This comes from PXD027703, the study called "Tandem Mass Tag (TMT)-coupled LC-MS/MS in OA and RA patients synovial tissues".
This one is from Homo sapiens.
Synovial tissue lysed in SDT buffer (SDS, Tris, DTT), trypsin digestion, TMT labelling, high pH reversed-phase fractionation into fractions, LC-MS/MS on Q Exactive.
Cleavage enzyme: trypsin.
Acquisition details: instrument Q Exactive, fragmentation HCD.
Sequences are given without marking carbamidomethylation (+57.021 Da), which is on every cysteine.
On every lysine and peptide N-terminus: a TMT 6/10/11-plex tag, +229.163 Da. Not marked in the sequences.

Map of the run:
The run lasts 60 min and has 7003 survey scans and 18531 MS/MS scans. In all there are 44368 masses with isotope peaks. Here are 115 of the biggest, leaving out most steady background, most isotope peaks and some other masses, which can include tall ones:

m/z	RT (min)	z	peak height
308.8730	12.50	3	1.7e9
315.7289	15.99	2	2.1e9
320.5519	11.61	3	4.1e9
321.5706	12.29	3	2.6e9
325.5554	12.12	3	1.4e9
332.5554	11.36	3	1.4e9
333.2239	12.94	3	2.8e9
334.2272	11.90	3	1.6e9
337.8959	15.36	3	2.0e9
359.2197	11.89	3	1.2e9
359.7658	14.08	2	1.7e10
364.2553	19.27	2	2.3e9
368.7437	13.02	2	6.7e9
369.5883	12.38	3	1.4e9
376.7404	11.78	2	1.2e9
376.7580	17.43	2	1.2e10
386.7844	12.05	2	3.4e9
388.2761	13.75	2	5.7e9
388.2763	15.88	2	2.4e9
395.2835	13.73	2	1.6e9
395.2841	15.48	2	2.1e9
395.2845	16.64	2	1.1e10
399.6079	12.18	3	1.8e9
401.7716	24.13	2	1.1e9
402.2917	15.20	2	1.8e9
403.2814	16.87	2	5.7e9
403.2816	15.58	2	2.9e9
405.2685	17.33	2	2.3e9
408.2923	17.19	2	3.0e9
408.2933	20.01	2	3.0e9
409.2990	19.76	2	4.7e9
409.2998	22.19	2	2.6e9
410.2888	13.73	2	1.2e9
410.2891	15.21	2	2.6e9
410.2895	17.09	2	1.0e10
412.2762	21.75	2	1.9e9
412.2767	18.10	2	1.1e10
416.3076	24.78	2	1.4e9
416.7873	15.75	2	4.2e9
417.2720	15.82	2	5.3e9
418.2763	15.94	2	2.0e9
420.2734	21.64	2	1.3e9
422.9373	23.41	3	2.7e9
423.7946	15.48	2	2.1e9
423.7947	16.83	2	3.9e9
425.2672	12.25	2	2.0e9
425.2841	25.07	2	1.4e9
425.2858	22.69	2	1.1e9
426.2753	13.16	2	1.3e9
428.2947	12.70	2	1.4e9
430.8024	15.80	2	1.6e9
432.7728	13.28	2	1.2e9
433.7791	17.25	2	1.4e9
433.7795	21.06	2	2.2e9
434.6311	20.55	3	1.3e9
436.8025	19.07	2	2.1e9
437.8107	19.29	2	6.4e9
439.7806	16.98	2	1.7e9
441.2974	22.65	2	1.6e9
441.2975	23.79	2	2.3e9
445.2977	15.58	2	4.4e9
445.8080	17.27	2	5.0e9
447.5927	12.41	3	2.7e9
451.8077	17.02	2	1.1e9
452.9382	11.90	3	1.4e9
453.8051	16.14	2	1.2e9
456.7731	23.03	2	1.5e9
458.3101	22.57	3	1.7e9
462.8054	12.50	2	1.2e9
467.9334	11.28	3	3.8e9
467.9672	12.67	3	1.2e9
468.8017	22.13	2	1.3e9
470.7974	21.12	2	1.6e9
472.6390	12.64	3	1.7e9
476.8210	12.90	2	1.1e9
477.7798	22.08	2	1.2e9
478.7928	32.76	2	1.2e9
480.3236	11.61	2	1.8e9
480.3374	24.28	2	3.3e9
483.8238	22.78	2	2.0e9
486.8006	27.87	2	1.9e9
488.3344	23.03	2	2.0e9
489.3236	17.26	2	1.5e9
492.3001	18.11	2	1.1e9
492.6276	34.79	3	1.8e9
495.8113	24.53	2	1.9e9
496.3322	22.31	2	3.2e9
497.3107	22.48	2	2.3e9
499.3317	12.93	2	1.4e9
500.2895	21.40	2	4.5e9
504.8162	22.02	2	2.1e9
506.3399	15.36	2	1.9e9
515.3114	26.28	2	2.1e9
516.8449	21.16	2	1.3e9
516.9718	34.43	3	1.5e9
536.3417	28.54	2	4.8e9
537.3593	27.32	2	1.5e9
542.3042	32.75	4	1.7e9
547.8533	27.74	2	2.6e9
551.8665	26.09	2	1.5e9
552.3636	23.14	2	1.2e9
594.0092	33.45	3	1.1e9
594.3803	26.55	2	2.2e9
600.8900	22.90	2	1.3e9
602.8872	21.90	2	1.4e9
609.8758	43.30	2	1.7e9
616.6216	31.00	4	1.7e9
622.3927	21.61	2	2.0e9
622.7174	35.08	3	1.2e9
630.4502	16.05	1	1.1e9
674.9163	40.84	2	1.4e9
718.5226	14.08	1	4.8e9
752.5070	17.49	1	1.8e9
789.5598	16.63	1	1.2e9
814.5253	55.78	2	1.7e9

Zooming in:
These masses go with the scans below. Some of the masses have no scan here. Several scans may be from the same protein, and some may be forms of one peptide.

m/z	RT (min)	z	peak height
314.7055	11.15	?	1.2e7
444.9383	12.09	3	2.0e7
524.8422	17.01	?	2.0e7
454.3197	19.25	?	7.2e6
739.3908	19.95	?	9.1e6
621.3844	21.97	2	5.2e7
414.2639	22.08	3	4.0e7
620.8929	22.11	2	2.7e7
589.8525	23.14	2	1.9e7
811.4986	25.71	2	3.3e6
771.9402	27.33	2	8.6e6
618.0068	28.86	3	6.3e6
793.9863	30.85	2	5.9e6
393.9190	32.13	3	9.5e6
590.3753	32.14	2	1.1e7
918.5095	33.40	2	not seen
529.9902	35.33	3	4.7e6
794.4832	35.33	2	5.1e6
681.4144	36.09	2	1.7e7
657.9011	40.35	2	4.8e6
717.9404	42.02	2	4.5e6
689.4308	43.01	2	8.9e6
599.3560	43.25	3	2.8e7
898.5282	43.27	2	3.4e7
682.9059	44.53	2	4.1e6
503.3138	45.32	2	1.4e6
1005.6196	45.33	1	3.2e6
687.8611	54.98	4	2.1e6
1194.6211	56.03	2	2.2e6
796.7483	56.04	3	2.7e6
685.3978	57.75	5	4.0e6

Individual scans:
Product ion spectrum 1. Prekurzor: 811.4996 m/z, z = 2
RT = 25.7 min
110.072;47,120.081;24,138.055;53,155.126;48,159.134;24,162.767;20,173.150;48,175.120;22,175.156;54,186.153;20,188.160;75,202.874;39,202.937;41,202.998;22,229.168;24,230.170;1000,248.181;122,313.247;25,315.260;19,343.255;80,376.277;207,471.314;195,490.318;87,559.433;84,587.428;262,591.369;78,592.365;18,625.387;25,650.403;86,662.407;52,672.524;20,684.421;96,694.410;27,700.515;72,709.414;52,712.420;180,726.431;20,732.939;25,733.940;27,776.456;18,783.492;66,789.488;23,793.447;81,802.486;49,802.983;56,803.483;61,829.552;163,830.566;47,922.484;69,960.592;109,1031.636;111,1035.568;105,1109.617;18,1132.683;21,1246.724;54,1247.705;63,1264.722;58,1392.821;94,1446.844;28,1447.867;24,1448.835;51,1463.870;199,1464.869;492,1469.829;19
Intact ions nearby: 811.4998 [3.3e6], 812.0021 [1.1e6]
Leading candidate: KLEMATNK
Confidence: 0.99
Peak annotations: 230.170 is whole tag; 376.277 is y1; 490.318 is y2; 559.433 is a1; 587.428 is b1; 591.369 is y3; 662.407 is y4; 672.524 is a2; 700.515 is b2; 793.447 is y5; 802.486 is prec-H2O++; 802.983 is prec-NH3++; 803.483 is prec-NH3++ isotope; 829.552 is b3; 922.484 is y6; 960.592 is b4; 1031.636 is b5; 1035.568 is y7; 1132.683 is b6; 1246.724 is b7

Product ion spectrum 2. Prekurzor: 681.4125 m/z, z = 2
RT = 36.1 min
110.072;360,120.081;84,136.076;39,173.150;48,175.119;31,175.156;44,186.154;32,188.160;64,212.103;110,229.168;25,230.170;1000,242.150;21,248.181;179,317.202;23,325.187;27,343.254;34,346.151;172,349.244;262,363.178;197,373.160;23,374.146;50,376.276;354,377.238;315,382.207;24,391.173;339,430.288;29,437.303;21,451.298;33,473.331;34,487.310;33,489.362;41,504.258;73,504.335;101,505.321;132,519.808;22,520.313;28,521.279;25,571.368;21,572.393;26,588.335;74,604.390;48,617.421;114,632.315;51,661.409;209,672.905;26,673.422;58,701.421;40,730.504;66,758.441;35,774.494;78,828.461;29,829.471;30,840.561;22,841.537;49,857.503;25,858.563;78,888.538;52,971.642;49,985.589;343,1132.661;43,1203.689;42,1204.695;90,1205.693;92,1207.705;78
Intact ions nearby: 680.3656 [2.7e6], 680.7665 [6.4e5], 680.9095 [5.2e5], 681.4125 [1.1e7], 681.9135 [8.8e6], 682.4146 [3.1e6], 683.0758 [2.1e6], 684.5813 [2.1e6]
Leading candidate: FPNIGVEK
Confidence: 0.99
Peak annotations: 120.081 is immonium F; 230.170 is whole tag; 325.187 is int PNI; 349.244 is a1; 376.276 is y1; 377.238 is b1; 382.207 is int PNIG; 487.310 is y2-H2O; 505.321 is y2; 588.335 is b3; 604.390 is y3; 661.409 is y4; 672.905 is prec-NH3++; 673.422 is a4; 701.421 is b4; 758.441 is b5; 774.494 is y5; 857.503 is b6; 888.538 is y6; 985.589 is y7

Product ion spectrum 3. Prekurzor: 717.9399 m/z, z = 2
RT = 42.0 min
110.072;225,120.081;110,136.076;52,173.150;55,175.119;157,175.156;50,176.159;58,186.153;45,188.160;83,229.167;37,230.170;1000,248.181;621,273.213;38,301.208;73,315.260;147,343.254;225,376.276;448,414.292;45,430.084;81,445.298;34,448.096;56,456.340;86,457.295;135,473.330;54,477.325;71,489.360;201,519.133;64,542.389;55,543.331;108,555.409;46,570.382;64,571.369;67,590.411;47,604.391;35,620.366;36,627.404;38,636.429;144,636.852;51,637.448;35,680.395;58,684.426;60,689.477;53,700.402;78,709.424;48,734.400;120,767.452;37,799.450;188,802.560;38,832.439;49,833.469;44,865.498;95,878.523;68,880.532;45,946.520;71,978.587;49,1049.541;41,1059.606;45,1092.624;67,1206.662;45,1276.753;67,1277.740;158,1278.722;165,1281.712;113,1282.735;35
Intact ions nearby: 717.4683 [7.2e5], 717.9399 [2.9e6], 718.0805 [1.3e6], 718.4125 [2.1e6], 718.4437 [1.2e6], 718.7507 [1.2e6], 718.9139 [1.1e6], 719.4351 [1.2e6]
Leading candidate: LNLGGDFIK
Confidence: 0.99
Peak annotations: 120.081 is immonium F; 230.170 is whole tag; 315.260 is a1; 343.254 is b1; 376.276 is y1; 457.295 is b2; 489.360 is y2; 542.389 is a3; 570.382 is b3; 627.404 is b4; 636.429 is y3; 684.426 is b5; 709.424 is prec-NH3++; 799.450 is b6; 865.498 is y6; 946.520 is b7; 978.587 is y7; 1059.606 is b8; 1092.624 is y8

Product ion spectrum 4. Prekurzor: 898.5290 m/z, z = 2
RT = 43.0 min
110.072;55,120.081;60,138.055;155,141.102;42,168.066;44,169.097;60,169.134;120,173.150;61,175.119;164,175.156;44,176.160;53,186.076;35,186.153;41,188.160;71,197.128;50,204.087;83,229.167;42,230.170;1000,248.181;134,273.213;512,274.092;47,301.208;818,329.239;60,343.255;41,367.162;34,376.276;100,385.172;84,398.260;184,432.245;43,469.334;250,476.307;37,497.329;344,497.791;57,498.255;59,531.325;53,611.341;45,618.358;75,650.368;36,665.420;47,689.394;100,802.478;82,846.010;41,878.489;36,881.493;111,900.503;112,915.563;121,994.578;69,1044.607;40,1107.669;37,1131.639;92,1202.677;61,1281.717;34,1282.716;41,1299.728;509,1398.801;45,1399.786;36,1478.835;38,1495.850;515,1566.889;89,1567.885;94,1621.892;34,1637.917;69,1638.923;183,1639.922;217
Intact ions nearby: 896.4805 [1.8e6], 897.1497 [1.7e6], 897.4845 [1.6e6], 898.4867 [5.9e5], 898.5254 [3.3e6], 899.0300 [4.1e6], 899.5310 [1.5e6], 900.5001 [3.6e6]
Leading candidate: APVPASELLASGVLSR
Confidence: 0.99
Peak annotations: 141.102 is int PA-CO; 169.097 is int PA; 169.134 is int PV-CO; 175.119 is y1; 197.128 is int PV; 230.170 is whole tag; 273.213 is a1; 301.208 is b1; 385.172 is int PASE; 398.260 is b2; 469.334 is a3; 497.329 is b3; 498.255 is int PASEL; 531.325 is y5; 611.341 is int PASELL; 618.358 is y6; 650.368 is y13++; 665.420 is b5; 689.394 is y7; 802.478 is y8; 881.493 is b7; 915.563 is y9; 994.578 is b8; 1044.607 is y10; 1107.669 is b9; 1131.639 is y11; 1202.677 is y12; 1281.717 is y13-H2O; 1282.716 is y13-H2O isotope; 1299.728 is y13; 1398.801 is y14; 1478.835 is y15-NH3; 1495.850 is y15

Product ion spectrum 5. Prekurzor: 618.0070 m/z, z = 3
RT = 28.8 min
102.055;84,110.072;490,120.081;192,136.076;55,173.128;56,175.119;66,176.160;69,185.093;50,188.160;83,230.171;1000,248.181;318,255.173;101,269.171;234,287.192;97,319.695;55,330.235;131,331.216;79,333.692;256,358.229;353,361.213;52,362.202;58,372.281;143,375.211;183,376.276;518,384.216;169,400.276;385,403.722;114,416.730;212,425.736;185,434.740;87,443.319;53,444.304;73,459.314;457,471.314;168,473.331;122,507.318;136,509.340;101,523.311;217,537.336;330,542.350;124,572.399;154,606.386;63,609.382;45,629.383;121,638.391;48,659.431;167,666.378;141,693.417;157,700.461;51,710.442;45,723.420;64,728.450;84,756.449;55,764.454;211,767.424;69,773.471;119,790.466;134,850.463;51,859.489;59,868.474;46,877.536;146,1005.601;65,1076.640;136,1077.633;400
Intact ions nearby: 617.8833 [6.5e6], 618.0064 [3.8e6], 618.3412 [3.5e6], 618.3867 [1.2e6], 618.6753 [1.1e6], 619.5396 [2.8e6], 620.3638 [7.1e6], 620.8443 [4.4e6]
Leading candidate: GIHETTFNSIM(+15.99)K
Confidence: 0.99
Peak annotations: 102.055 is immonium E; 110.072 is immonium H; 120.081 is immonium F; 230.171 is whole tag; 269.171 is b3++; 287.192 is b1; 333.692 is b4++; 372.281 is a2; 375.211 is b5-H2O++; 376.276 is y1; 384.216 is b5++; 400.276 is b2; 425.736 is b6-H2O++; 434.740 is b6++; 459.314 is y2-CH4SO; 509.340 is a3; 523.311 is y2; 537.336 is b3; 572.399 is y3-CH4SO; 659.431 is y4-CH4SO; 666.378 is b4; 767.424 is b5; 773.471 is y5-CH4SO; 850.463 is b6-H2O; 868.474 is b6

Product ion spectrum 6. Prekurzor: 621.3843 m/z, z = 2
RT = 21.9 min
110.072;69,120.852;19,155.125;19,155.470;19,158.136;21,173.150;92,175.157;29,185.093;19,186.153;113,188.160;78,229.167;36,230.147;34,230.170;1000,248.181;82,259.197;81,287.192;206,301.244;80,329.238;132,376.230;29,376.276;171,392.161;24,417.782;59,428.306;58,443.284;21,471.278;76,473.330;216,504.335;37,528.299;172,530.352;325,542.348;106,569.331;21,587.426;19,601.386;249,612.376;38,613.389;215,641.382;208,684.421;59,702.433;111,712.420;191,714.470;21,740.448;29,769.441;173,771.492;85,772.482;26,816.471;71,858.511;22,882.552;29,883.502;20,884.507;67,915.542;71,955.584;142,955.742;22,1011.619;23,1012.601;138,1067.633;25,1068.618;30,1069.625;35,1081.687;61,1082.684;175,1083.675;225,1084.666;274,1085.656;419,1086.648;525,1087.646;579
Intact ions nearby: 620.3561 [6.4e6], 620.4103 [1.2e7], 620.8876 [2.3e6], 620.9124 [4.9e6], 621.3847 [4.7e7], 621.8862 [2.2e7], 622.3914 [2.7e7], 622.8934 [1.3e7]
Leading candidate: GPSGLAGPK
Confidence: 0.99
Peak annotations: 230.170 is whole tag; 259.197 is a1; 287.192 is b1; 376.276 is y1; 443.284 is a3; 471.278 is b3; 473.330 is y2; 528.299 is b4; 530.352 is y3; 601.386 is y4; 612.376 is prec-H2O++; 613.389 is a5; 641.382 is b5; 684.421 is a6; 712.420 is b6; 714.470 is y5; 769.441 is b7; 771.492 is y6; 955.584 is y8

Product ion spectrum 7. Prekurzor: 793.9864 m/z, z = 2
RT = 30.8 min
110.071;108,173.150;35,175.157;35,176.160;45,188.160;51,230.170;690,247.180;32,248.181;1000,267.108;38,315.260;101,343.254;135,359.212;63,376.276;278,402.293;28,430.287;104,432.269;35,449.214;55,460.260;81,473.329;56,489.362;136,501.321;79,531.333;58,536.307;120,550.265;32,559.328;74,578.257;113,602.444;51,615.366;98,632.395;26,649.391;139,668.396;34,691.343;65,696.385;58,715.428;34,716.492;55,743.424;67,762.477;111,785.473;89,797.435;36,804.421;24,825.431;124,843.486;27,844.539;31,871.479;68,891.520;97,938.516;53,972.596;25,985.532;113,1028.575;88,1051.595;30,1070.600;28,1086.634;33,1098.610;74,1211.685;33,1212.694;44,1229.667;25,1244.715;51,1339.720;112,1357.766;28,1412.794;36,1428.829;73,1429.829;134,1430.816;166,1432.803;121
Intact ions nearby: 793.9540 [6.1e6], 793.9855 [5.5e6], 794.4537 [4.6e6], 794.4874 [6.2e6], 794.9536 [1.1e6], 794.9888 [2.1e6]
Leading candidate: LSANQQNILK
Confidence: 0.99
Peak annotations: 230.170 is whole tag; 315.260 is a1; 343.254 is b1; 376.276 is y1; 402.293 is a2; 430.287 is b2; 473.329 is a3; 489.362 is y2; 501.321 is b3; 602.444 is y3; 615.366 is b4; 715.428 is a5; 716.492 is y4; 743.424 is b5; 785.473 is prec-NH3++; 843.486 is a6; 844.539 is y5; 871.479 is b6; 972.596 is y6; 985.532 is b7; 1086.634 is y7; 1098.610 is b8; 1211.685 is b9; 1212.694 is b9 isotope; 1244.715 is y9

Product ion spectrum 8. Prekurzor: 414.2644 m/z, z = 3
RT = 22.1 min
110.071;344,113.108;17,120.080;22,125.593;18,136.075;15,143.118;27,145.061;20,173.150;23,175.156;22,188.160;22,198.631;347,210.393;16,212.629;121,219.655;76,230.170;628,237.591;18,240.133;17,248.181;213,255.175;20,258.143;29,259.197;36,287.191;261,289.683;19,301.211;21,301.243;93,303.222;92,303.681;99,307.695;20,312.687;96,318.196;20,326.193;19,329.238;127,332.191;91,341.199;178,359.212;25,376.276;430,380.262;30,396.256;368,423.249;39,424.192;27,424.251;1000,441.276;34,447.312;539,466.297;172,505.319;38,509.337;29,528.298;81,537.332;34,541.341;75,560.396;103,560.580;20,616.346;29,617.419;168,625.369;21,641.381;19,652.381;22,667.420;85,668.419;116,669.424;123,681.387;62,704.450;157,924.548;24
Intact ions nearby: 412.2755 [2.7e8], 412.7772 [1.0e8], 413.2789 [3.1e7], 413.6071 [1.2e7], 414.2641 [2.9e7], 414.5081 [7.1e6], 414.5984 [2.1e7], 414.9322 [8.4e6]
Leading candidate: GHLSGLAK
Confidence: 0.99
Peak annotations: 110.071 is immonium H; 145.061 is int SG; 212.629 is b2++; 230.170 is whole tag; 240.133 is int LSG-H2O; 258.143 is int LSG; 259.197 is a1; 287.191 is b1; 303.681 is b4-H2O++; 312.687 is b4++; 332.191 is b5-H2O++; 341.199 is b5++; 376.276 is y1; 396.256 is a2; 424.251 is b2; 447.312 is y2; 509.337 is a3; 537.332 is b3; 560.396 is y3; 617.419 is y4; 681.387 is b5; 704.450 is y5

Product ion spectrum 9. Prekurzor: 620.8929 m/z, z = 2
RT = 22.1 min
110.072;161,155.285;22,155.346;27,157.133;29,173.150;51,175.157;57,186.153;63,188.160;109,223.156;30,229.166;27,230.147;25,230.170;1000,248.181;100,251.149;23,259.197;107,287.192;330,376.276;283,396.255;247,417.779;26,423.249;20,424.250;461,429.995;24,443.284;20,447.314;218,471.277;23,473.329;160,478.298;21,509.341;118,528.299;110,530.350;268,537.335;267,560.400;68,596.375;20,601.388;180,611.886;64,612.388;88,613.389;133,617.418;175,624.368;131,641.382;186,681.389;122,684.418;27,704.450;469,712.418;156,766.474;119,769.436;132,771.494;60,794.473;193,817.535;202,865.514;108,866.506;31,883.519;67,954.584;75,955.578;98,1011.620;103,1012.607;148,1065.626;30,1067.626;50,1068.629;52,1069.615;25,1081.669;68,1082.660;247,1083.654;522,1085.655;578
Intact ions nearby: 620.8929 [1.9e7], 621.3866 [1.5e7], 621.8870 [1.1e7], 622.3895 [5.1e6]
The same neutral mass as scan 8, in a different charge state and at about the same time. Shared peaks include scan 8's b2, b3, b5, y1, y2, y3, y4 and y5.
Leading candidate: GHLSGLAK
Confidence: 0.99
Peak annotations: 110.072 is immonium H; 223.156 is int HL-CO; 230.170 is whole tag; 251.149 is int HL; 259.197 is a1; 287.192 is b1; 376.276 is y1; 396.255 is a2; 424.250 is b2; 447.314 is y2; 509.341 is a3; 537.335 is b3; 560.400 is y3; 596.375 is a4; 611.886 is prec-H2O++; 612.388 is prec-H2O++ isotope; 617.418 is y4; 624.368 is b4; 681.389 is b5; 704.450 is y5; 766.474 is a6; 794.473 is b6; 817.535 is y6; 865.514 is b7

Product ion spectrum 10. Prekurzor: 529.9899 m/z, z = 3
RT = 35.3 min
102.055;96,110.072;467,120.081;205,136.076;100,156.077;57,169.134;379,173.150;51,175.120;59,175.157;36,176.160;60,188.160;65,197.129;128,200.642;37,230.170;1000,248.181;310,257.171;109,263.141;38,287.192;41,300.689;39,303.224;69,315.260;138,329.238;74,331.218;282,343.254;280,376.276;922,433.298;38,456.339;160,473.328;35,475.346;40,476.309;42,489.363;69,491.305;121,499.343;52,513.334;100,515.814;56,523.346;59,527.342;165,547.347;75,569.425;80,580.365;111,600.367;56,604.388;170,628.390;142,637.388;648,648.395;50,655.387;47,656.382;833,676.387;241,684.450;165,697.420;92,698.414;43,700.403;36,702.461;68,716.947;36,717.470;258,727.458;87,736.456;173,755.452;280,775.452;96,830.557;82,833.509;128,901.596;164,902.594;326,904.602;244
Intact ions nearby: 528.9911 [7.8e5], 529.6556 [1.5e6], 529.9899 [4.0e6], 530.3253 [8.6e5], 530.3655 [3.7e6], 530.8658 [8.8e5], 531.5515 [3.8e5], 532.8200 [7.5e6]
Leading candidate: TPVEVPVGGFK
Confidence: 0.99
Peak annotations: 102.055 is immonium E; 120.081 is immonium F; 230.170 is whole tag; 303.224 is a1; 331.218 is b1; 376.276 is y1; 499.343 is a3; 523.346 is y2; 527.342 is b3; 580.365 is y3; 628.390 is a4; 637.388 is y4; 656.382 is b4; 727.458 is a5; 736.456 is y5; 755.452 is b5; 833.509 is y6

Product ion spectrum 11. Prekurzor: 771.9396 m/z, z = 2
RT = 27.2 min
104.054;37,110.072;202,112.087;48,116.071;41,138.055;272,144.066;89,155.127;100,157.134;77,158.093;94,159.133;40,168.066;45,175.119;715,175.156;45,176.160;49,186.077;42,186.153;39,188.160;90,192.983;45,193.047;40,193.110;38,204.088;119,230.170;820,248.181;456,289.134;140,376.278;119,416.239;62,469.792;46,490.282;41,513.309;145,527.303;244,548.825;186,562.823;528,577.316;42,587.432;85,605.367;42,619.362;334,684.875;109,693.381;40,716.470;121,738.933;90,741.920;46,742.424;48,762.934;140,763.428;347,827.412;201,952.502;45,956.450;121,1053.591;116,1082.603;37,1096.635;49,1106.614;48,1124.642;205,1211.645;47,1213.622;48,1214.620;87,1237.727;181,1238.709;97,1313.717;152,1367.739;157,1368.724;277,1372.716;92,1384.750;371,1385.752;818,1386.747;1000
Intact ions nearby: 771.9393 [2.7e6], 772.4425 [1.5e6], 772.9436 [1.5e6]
Leading candidate: KESYSALMR
Confidence: 0.99
Peak annotations: 104.054 is immonium M; 112.087 is immonium R-NH3; 158.093 is y1-NH3; 175.119 is y1; 230.170 is whole tag; 289.134 is y2-NH3; 490.282 is y4; 527.303 is b5++; 562.823 is b6++; 577.316 is y5; 587.432 is b1; 619.362 is b7++; 684.875 is b8++; 716.470 is b2; 762.934 is prec-H2O++; 763.428 is prec-NH3++; 827.412 is y7; 956.450 is y8; 1053.591 is b5; 1096.635 is a6; 1106.614 is b6-H2O; 1124.642 is b6; 1237.727 is b7

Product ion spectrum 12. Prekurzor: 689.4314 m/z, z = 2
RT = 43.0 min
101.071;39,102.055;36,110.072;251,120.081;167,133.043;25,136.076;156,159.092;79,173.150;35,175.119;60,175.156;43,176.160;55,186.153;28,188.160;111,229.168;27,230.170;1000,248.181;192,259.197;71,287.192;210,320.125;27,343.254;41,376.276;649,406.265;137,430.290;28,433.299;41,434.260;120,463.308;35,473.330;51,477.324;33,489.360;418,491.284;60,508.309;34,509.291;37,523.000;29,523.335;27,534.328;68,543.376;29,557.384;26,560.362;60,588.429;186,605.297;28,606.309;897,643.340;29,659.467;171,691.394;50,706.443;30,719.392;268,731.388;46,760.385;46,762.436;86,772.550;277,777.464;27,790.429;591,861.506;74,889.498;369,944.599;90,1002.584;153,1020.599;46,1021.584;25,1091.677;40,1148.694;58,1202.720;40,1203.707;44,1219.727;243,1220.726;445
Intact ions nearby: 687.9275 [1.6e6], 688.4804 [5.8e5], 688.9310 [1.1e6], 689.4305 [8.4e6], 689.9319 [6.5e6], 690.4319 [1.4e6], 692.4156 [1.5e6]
Leading candidate: GFGDLAVLK
Confidence: 0.99
Peak annotations: 120.081 is immonium F; 230.170 is whole tag; 259.197 is a1; 287.192 is b1; 320.125 is int FGD; 376.276 is y1; 406.265 is a2; 434.260 is b2; 489.360 is y2; 491.284 is b3; 588.429 is y3; 606.309 is b4; 659.467 is y4; 691.394 is a5; 719.392 is b5; 762.436 is a6; 772.550 is y5; 790.429 is b6; 861.506 is a7; 889.498 is b7; 944.599 is y7; 1002.584 is b8; 1091.677 is y8

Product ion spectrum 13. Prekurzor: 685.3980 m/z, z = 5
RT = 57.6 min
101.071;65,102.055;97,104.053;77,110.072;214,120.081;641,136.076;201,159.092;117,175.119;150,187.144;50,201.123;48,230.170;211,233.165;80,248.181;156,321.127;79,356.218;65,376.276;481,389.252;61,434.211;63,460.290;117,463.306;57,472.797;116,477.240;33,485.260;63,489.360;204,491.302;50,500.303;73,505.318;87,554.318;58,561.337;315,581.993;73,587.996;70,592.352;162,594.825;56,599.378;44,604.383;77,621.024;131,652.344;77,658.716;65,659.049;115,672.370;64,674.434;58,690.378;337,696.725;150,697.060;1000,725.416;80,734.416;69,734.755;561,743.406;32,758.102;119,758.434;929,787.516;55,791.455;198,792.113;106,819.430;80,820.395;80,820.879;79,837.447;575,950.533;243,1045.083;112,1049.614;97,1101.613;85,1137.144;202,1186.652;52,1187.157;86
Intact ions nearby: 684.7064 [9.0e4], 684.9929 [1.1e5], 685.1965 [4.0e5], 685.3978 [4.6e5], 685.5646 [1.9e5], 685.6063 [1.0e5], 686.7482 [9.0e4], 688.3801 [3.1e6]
Leading candidate: IKEDEDDKTVLDLAVVLFETATLR as its M+2 isotope
Confidence: 0.99
Peak annotations: 102.055 is immonium E; 120.081 is immonium F; 175.119 is y1; 201.123 is int TV; 230.170 is whole tag; 389.252 is y3; 460.290 is y4; 472.797 is b4++; 554.318 is b8+++; 561.337 is y5; 587.996 is b9+++; 594.825 is b6++; 621.024 is b10+++; 652.344 is b7++; 658.716 is b11+++; 659.049 is b11+++ isotope; 672.370 is y6-H2O; 690.378 is y6; 697.060 is b12+++; 734.755 is b13+++; 758.434 is b14+++; 791.455 is b15+++; 819.430 is y7-H2O; 837.447 is y7; 950.533 is y8; 1045.083 is b12++; 1137.144 is b14++

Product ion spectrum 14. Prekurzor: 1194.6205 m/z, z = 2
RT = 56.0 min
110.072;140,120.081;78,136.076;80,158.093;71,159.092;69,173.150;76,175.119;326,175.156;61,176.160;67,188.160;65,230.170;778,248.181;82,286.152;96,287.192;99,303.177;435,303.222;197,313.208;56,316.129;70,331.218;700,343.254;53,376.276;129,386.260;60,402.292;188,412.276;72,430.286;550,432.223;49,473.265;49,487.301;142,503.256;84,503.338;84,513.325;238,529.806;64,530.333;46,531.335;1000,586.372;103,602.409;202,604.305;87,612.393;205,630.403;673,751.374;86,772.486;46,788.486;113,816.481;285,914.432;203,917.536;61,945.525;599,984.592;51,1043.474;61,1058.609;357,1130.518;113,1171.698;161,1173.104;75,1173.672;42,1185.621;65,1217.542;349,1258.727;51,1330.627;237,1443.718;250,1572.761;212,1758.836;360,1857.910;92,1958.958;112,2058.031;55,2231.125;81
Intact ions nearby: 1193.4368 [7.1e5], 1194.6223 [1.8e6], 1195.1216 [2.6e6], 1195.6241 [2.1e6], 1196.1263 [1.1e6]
Leading candidate: TVTVWELISSEYFTAEQR
Confidence: 0.99
Peak annotations: 120.081 is immonium F; 136.076 is immonium Y; 158.093 is y1-NH3; 159.092 is immonium W; 175.119 is y1; 230.170 is whole tag; 286.152 is y2-NH3; 303.177 is y2; 303.222 is a1; 316.129 is int WE; 331.218 is b1; 402.292 is a2; 412.276 is b2-H2O; 430.286 is b2; 432.223 is y3; 503.256 is y4; 503.338 is a3; 513.325 is b3-H2O; 531.335 is b3; 602.409 is a4; 604.305 is y5; 612.393 is b4-H2O; 630.403 is b4; 751.374 is y6; 788.486 is a5; 816.481 is b5; 914.432 is y7; 917.536 is a6; 945.525 is b6; 1043.474 is y8; 1058.609 is b7; 1130.518 is y9; 1171.698 is b8; 1185.621 is prec-H2O++; 1217.542 is y10; 1258.727 is b9; 1330.627 is y11; 1443.718 is y12; 1572.761 is y13; 1758.836 is y14; 1857.910 is y15; 1958.958 is y16; 2058.031 is y17

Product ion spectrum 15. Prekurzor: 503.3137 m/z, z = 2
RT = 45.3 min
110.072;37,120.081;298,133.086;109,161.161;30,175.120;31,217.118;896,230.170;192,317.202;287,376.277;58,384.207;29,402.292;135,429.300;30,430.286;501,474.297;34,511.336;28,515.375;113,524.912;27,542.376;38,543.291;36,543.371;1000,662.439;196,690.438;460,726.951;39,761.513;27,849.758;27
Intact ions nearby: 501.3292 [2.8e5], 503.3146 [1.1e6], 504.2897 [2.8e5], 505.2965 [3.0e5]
Leading candidate: SILFVPT
Confidence: 0.90
Peak annotations: 120.081 is immonium F; 217.118 is y2; 230.170 is whole tag; 317.202 is b1; 402.292 is a2; 430.286 is b2; 515.375 is a3; 543.371 is b3; 690.438 is b4

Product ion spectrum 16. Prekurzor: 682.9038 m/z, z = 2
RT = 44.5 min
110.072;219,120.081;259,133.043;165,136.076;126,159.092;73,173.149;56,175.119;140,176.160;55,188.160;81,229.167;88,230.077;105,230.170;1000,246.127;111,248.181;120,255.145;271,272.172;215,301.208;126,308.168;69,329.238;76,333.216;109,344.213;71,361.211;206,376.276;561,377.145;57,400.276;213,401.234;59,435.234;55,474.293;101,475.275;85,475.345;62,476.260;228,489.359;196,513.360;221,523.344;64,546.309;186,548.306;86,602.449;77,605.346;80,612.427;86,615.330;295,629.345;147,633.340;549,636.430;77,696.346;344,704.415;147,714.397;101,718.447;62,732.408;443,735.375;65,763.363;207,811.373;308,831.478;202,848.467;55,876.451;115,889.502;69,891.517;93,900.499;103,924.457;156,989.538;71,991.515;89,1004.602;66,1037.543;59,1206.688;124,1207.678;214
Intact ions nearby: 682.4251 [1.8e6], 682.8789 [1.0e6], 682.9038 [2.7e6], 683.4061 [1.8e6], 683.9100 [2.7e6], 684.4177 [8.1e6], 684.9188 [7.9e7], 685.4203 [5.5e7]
Leading candidate: MLCEILK
Confidence: 0.95
Peak annotations: 133.043 is immonium C(cam); 230.170 is whole tag; 333.216 is a1; 361.211 is b1; 376.276 is y1; 474.293 is b2; 489.359 is y2; 602.449 is y3; 735.375 is a4; 763.363 is b4; 876.451 is b5; 891.517 is y5; 989.538 is b6; 1004.602 is y6

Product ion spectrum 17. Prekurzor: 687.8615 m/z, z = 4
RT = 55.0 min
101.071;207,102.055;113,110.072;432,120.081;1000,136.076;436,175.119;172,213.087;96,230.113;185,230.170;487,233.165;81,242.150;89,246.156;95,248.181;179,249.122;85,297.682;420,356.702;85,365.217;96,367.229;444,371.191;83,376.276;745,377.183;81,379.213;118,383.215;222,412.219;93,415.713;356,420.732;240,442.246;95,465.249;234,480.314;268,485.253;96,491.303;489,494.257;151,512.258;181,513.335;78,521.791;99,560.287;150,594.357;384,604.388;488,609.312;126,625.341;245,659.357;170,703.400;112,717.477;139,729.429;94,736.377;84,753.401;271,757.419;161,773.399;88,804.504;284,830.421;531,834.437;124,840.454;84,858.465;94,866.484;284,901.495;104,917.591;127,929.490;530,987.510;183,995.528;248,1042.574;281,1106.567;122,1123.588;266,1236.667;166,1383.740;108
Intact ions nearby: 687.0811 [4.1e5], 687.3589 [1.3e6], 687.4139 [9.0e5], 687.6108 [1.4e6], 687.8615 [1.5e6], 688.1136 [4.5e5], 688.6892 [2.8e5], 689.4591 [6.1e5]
Leading candidate: unknown
A peptide near this m/z would explain some peaks: SDQVNGVLVLSLLDK [z=3] - 376.276 is y1; 491.303 is y2; 560.287 is b3; 604.388 is y3; 659.357 is b4; 773.399 is b5; 804.504 is y5; 830.421 is b6; 917.591 is y6; 929.490 is b7; 1042.574 is b8

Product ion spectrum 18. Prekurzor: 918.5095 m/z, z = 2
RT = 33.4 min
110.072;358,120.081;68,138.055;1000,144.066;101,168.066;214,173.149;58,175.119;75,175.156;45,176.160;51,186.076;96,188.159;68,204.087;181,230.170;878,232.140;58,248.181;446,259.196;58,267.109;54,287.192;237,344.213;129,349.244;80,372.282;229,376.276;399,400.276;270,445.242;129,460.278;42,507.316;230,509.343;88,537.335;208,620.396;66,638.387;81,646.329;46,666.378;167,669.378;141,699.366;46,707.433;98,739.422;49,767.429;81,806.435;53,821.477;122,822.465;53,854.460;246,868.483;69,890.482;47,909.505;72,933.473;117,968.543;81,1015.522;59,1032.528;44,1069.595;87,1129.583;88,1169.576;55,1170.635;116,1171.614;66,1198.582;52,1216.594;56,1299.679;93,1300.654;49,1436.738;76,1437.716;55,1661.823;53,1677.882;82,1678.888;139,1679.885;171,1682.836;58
Relative to scan 5, this peptide measures about 15.99 Da lighter. Recurring here: scan 5's b1, b2, b3, b4, b5, b6 and y1. Shifted by that mass: that scan's y2 to 507.316.
Leading candidate: GIHETTFNSIMK
Confidence: 0.99
Peak annotations: 110.072 is immonium H; 120.081 is immonium F; 230.170 is whole tag; 259.196 is a1; 287.192 is b1; 372.282 is a2; 376.276 is y1; 400.276 is b2; 507.316 is y2; 509.343 is a3; 537.335 is b3; 620.396 is y3; 638.387 is a4; 666.378 is b4; 707.433 is y4; 767.429 is b5; 821.477 is y5; 868.483 is b6; 909.505 is prec-H2O++; 968.543 is y6; 1069.595 is y7; 1129.583 is b8; 1170.635 is y8; 1299.679 is y9; 1436.738 is y10

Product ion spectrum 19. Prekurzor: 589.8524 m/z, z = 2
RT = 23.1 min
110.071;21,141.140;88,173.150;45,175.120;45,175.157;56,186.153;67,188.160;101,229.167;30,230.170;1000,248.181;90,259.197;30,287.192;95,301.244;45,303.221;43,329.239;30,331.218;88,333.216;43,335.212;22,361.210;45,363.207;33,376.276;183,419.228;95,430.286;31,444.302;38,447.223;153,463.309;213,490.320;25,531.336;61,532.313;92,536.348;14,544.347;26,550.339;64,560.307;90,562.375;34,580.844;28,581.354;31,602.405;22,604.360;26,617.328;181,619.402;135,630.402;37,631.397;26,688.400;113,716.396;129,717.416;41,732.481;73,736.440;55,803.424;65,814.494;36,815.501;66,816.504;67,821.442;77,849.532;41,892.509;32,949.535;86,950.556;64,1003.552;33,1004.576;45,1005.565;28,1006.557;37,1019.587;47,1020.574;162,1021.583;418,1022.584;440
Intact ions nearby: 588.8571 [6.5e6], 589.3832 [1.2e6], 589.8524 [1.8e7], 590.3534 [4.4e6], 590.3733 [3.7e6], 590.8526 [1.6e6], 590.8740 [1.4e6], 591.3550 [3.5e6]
Leading candidate: GCLGVSK
Confidence: 0.99
Peak annotations: 230.170 is whole tag; 259.197 is a1; 287.192 is b1; 376.276 is y1; 419.228 is a2; 447.223 is b2; 463.309 is y2; 532.313 is a3; 560.307 is b3; 562.375 is y3; 580.844 is prec-H2O++; 617.328 is b4; 619.402 is y4; 688.400 is a5; 716.396 is b5; 732.481 is y5; 803.424 is b6; 892.509 is y6

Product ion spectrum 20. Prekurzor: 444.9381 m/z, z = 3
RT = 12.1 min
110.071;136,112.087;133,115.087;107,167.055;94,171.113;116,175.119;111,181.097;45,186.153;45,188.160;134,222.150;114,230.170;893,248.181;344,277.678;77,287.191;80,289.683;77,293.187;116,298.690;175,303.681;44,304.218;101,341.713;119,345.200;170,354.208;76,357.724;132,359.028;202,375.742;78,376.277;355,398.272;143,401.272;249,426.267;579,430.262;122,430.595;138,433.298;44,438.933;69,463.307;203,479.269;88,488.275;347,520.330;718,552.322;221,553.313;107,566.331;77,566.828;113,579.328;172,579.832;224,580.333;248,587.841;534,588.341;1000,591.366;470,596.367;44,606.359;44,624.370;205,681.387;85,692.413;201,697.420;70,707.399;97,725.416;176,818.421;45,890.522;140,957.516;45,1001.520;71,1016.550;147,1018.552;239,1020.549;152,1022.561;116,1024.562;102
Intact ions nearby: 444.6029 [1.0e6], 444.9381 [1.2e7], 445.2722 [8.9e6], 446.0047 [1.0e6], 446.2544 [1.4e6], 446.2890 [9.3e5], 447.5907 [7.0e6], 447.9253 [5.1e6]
Leading candidate: GRPTTAGSK
Confidence: 0.99
Peak annotations: 112.087 is immonium R-NH3; 222.150 is b2++; 230.170 is whole tag; 287.191 is b1; 376.277 is y1; 426.267 is b2-NH3; 438.933 is prec-H2O+++; 463.307 is y2; 479.269 is b8++; 520.330 is y3; 591.366 is y4; 624.370 is b4-NH3; 692.413 is y5; 725.416 is b5-NH3; 890.522 is y7

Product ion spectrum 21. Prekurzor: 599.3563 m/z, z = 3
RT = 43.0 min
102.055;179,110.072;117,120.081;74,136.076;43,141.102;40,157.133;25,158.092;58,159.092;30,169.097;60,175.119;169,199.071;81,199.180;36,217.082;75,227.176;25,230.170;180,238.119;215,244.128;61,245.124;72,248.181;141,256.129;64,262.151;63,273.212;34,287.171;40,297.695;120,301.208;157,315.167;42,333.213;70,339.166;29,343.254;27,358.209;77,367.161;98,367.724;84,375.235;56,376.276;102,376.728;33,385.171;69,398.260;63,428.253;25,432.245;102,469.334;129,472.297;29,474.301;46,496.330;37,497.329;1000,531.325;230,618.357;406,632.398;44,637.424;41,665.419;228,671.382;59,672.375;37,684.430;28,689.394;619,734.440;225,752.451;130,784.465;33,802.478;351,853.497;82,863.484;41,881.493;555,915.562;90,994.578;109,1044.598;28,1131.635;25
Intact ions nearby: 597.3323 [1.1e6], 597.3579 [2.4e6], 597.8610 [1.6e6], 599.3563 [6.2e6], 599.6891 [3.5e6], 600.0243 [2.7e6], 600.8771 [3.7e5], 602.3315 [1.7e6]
Same neutral mass as scan 4, in a different charge state and at about the same time. The peaks in common include scan 4's y1, y5, y6, y7, y8, y9, y10 and y11.
Leading candidate: APVPASELLASGVLSR
Confidence: 0.99
Peak annotations: 102.055 is immonium E; 141.102 is int PA-CO; 158.092 is y1-NH3; 169.097 is int PA; 175.119 is y1; 199.071 is int SE-H2O; 199.180 is int LL-CO; 217.082 is int SE; 227.176 is int LL; 230.170 is whole tag; 238.119 is int PAS-H2O; 244.128 is int SGV; 245.124 is y2-NH3; 256.129 is int PAS; 262.151 is y2; 273.212 is a1; 301.208 is b1; 315.167 is int ASGV; 358.209 is y3-NH3; 375.235 is y3; 385.171 is int PASE; 398.260 is b2; 469.334 is a3; 474.301 is y4; 497.329 is b3; 531.325 is y5; 618.357 is y6; 637.424 is a5; 665.419 is b5; 671.382 is y7-H2O; 689.394 is y7; 734.440 is b6-H2O; 752.451 is b6; 784.465 is y8-H2O; 802.478 is y8; 853.497 is a7; 863.484 is b7-H2O; 881.493 is b7; 915.562 is y9; 994.578 is b8; 1044.598 is y10; 1131.635 is y11

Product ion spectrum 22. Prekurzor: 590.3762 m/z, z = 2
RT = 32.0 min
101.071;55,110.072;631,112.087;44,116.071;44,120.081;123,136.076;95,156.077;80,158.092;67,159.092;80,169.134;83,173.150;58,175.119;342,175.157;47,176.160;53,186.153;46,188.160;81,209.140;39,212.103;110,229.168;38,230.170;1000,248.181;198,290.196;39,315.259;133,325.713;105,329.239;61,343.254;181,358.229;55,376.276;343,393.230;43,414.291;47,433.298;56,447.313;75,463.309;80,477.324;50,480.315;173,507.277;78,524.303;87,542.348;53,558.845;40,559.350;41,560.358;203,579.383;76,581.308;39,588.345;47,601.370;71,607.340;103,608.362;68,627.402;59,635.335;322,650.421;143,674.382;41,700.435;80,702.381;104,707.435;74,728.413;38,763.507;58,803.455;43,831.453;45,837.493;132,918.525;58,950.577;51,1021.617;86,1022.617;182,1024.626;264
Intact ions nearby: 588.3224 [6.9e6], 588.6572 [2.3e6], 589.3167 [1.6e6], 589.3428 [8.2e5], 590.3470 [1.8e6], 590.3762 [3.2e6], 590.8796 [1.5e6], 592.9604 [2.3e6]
Leading candidate: LHVAILER
Confidence: 0.99
Peak annotations: 110.072 is immonium H; 112.087 is immonium R-NH3; 158.092 is y1-NH3; 175.119 is y1; 230.170 is whole tag; 315.259 is a1; 325.713 is b4++; 343.254 is b1; 480.315 is b2; 579.383 is b3; 601.370 is y5; 650.421 is b4; 700.435 is y6; 763.507 is b5; 837.493 is y7

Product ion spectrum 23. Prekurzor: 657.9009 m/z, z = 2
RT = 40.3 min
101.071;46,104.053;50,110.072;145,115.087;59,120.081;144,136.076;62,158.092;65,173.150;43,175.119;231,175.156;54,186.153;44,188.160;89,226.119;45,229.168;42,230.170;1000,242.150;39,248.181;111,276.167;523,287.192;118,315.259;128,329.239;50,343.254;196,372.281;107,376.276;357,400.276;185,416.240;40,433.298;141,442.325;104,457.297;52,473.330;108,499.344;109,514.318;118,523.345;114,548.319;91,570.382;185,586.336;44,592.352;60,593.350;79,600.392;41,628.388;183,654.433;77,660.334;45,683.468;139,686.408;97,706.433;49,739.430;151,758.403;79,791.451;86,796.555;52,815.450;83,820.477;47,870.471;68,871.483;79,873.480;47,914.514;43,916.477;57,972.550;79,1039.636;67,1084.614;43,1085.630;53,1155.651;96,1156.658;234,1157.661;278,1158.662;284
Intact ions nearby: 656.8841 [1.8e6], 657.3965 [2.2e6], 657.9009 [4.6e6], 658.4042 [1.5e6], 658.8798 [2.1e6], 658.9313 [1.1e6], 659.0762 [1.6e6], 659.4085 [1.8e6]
Leading candidate: IVQLIQDTR
Confidence: 0.99
Peak annotations: 101.071 is immonium Q; 158.092 is y1-NH3; 175.119 is y1; 230.170 is whole tag; 276.167 is y2; 315.259 is a1; 343.254 is b1; 442.325 is b2; 570.382 is b3; 683.468 is b4; 796.555 is b5; 873.480 is y7; 972.550 is y8; 1039.636 is b7

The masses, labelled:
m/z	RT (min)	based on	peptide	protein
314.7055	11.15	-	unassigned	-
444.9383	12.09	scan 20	GRPTTAGSK	MYO1E
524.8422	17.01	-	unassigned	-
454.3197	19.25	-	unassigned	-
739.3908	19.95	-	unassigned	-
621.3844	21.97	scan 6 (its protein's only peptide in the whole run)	GPSGLAGPK	COL2A1 (rests on one peptide)
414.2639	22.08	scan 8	GHLSGLAK	PLEC
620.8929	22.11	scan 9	GHLSGLAK	PLEC
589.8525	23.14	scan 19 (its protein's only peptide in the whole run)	GCLGVSK	SMOC1 (rests on one peptide)
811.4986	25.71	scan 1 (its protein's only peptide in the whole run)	KLEMATNK	SWAP70 (rests on one peptide)
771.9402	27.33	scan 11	KESYSALMR	PLEC
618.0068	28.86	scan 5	GIHETTFNSIM(+15.99)K	ACTG1 (or a close relative)
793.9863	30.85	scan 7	LSANQQNILK	TMEM33
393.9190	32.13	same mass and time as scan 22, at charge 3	LHVAILER	PLEC
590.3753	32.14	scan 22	LHVAILER	PLEC
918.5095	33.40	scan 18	GIHETTFNSIMK	ACTG1 (or a close relative)
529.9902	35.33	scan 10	TPVEVPVGGFK	PLEC
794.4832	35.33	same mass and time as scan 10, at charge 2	TPVEVPVGGFK	PLEC
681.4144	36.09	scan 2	FPNIGVEK	ADAM10
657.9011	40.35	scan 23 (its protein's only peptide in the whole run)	IVQLIQDTR	CPN1 (rests on one peptide)
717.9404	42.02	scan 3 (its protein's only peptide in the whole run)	LNLGGDFIK	YIPF4 (rests on one peptide)
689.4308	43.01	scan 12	GFGDLAVLK	MYO1E (or a close relative)
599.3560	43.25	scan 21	APVPASELLASGVLSR	PLEC
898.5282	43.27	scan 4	APVPASELLASGVLSR	PLEC
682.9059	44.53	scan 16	MLCEILK	ELMO1
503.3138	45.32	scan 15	SILFVPT	HSP90B1 (or a close relative)
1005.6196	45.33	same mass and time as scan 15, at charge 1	SILFVPT	HSP90B1 (or a close relative)
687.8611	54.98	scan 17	unassigned	-
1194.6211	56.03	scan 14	TVTVWELISSEYFTAEQR	PLEC
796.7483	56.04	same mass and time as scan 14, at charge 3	TVTVWELISSEYFTAEQR	PLEC
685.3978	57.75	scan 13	IKEDEDDKTVLDLAVVLFETATLR as its M+2 isotope	HSP90B1

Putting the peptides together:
- Scans 4, 8, 9, 10, 11, 14, 21 and 22: 6 peptides of Plectin (PLEC, Q15149). These scans cover residues 510-517, 792-800, 916-923, 3374-3384, 3387-3404 and 3447-3462 of its 4684 residues.
- Scans 12 and 20: 2 peptides of Unconventional myosin-Ie (MYO1E, Q12965). These scans cover residues 556-564 and 902-910 of its 1108 residues. 1 of the peptides could also come from a close relative.
- Scans 13 and 15: 2 peptides of Endoplasmin (HSP90B1, P14625). These scans cover residues 385-391 and 701-724 of its 803 residues. 1 of the peptides could also come from a close relative.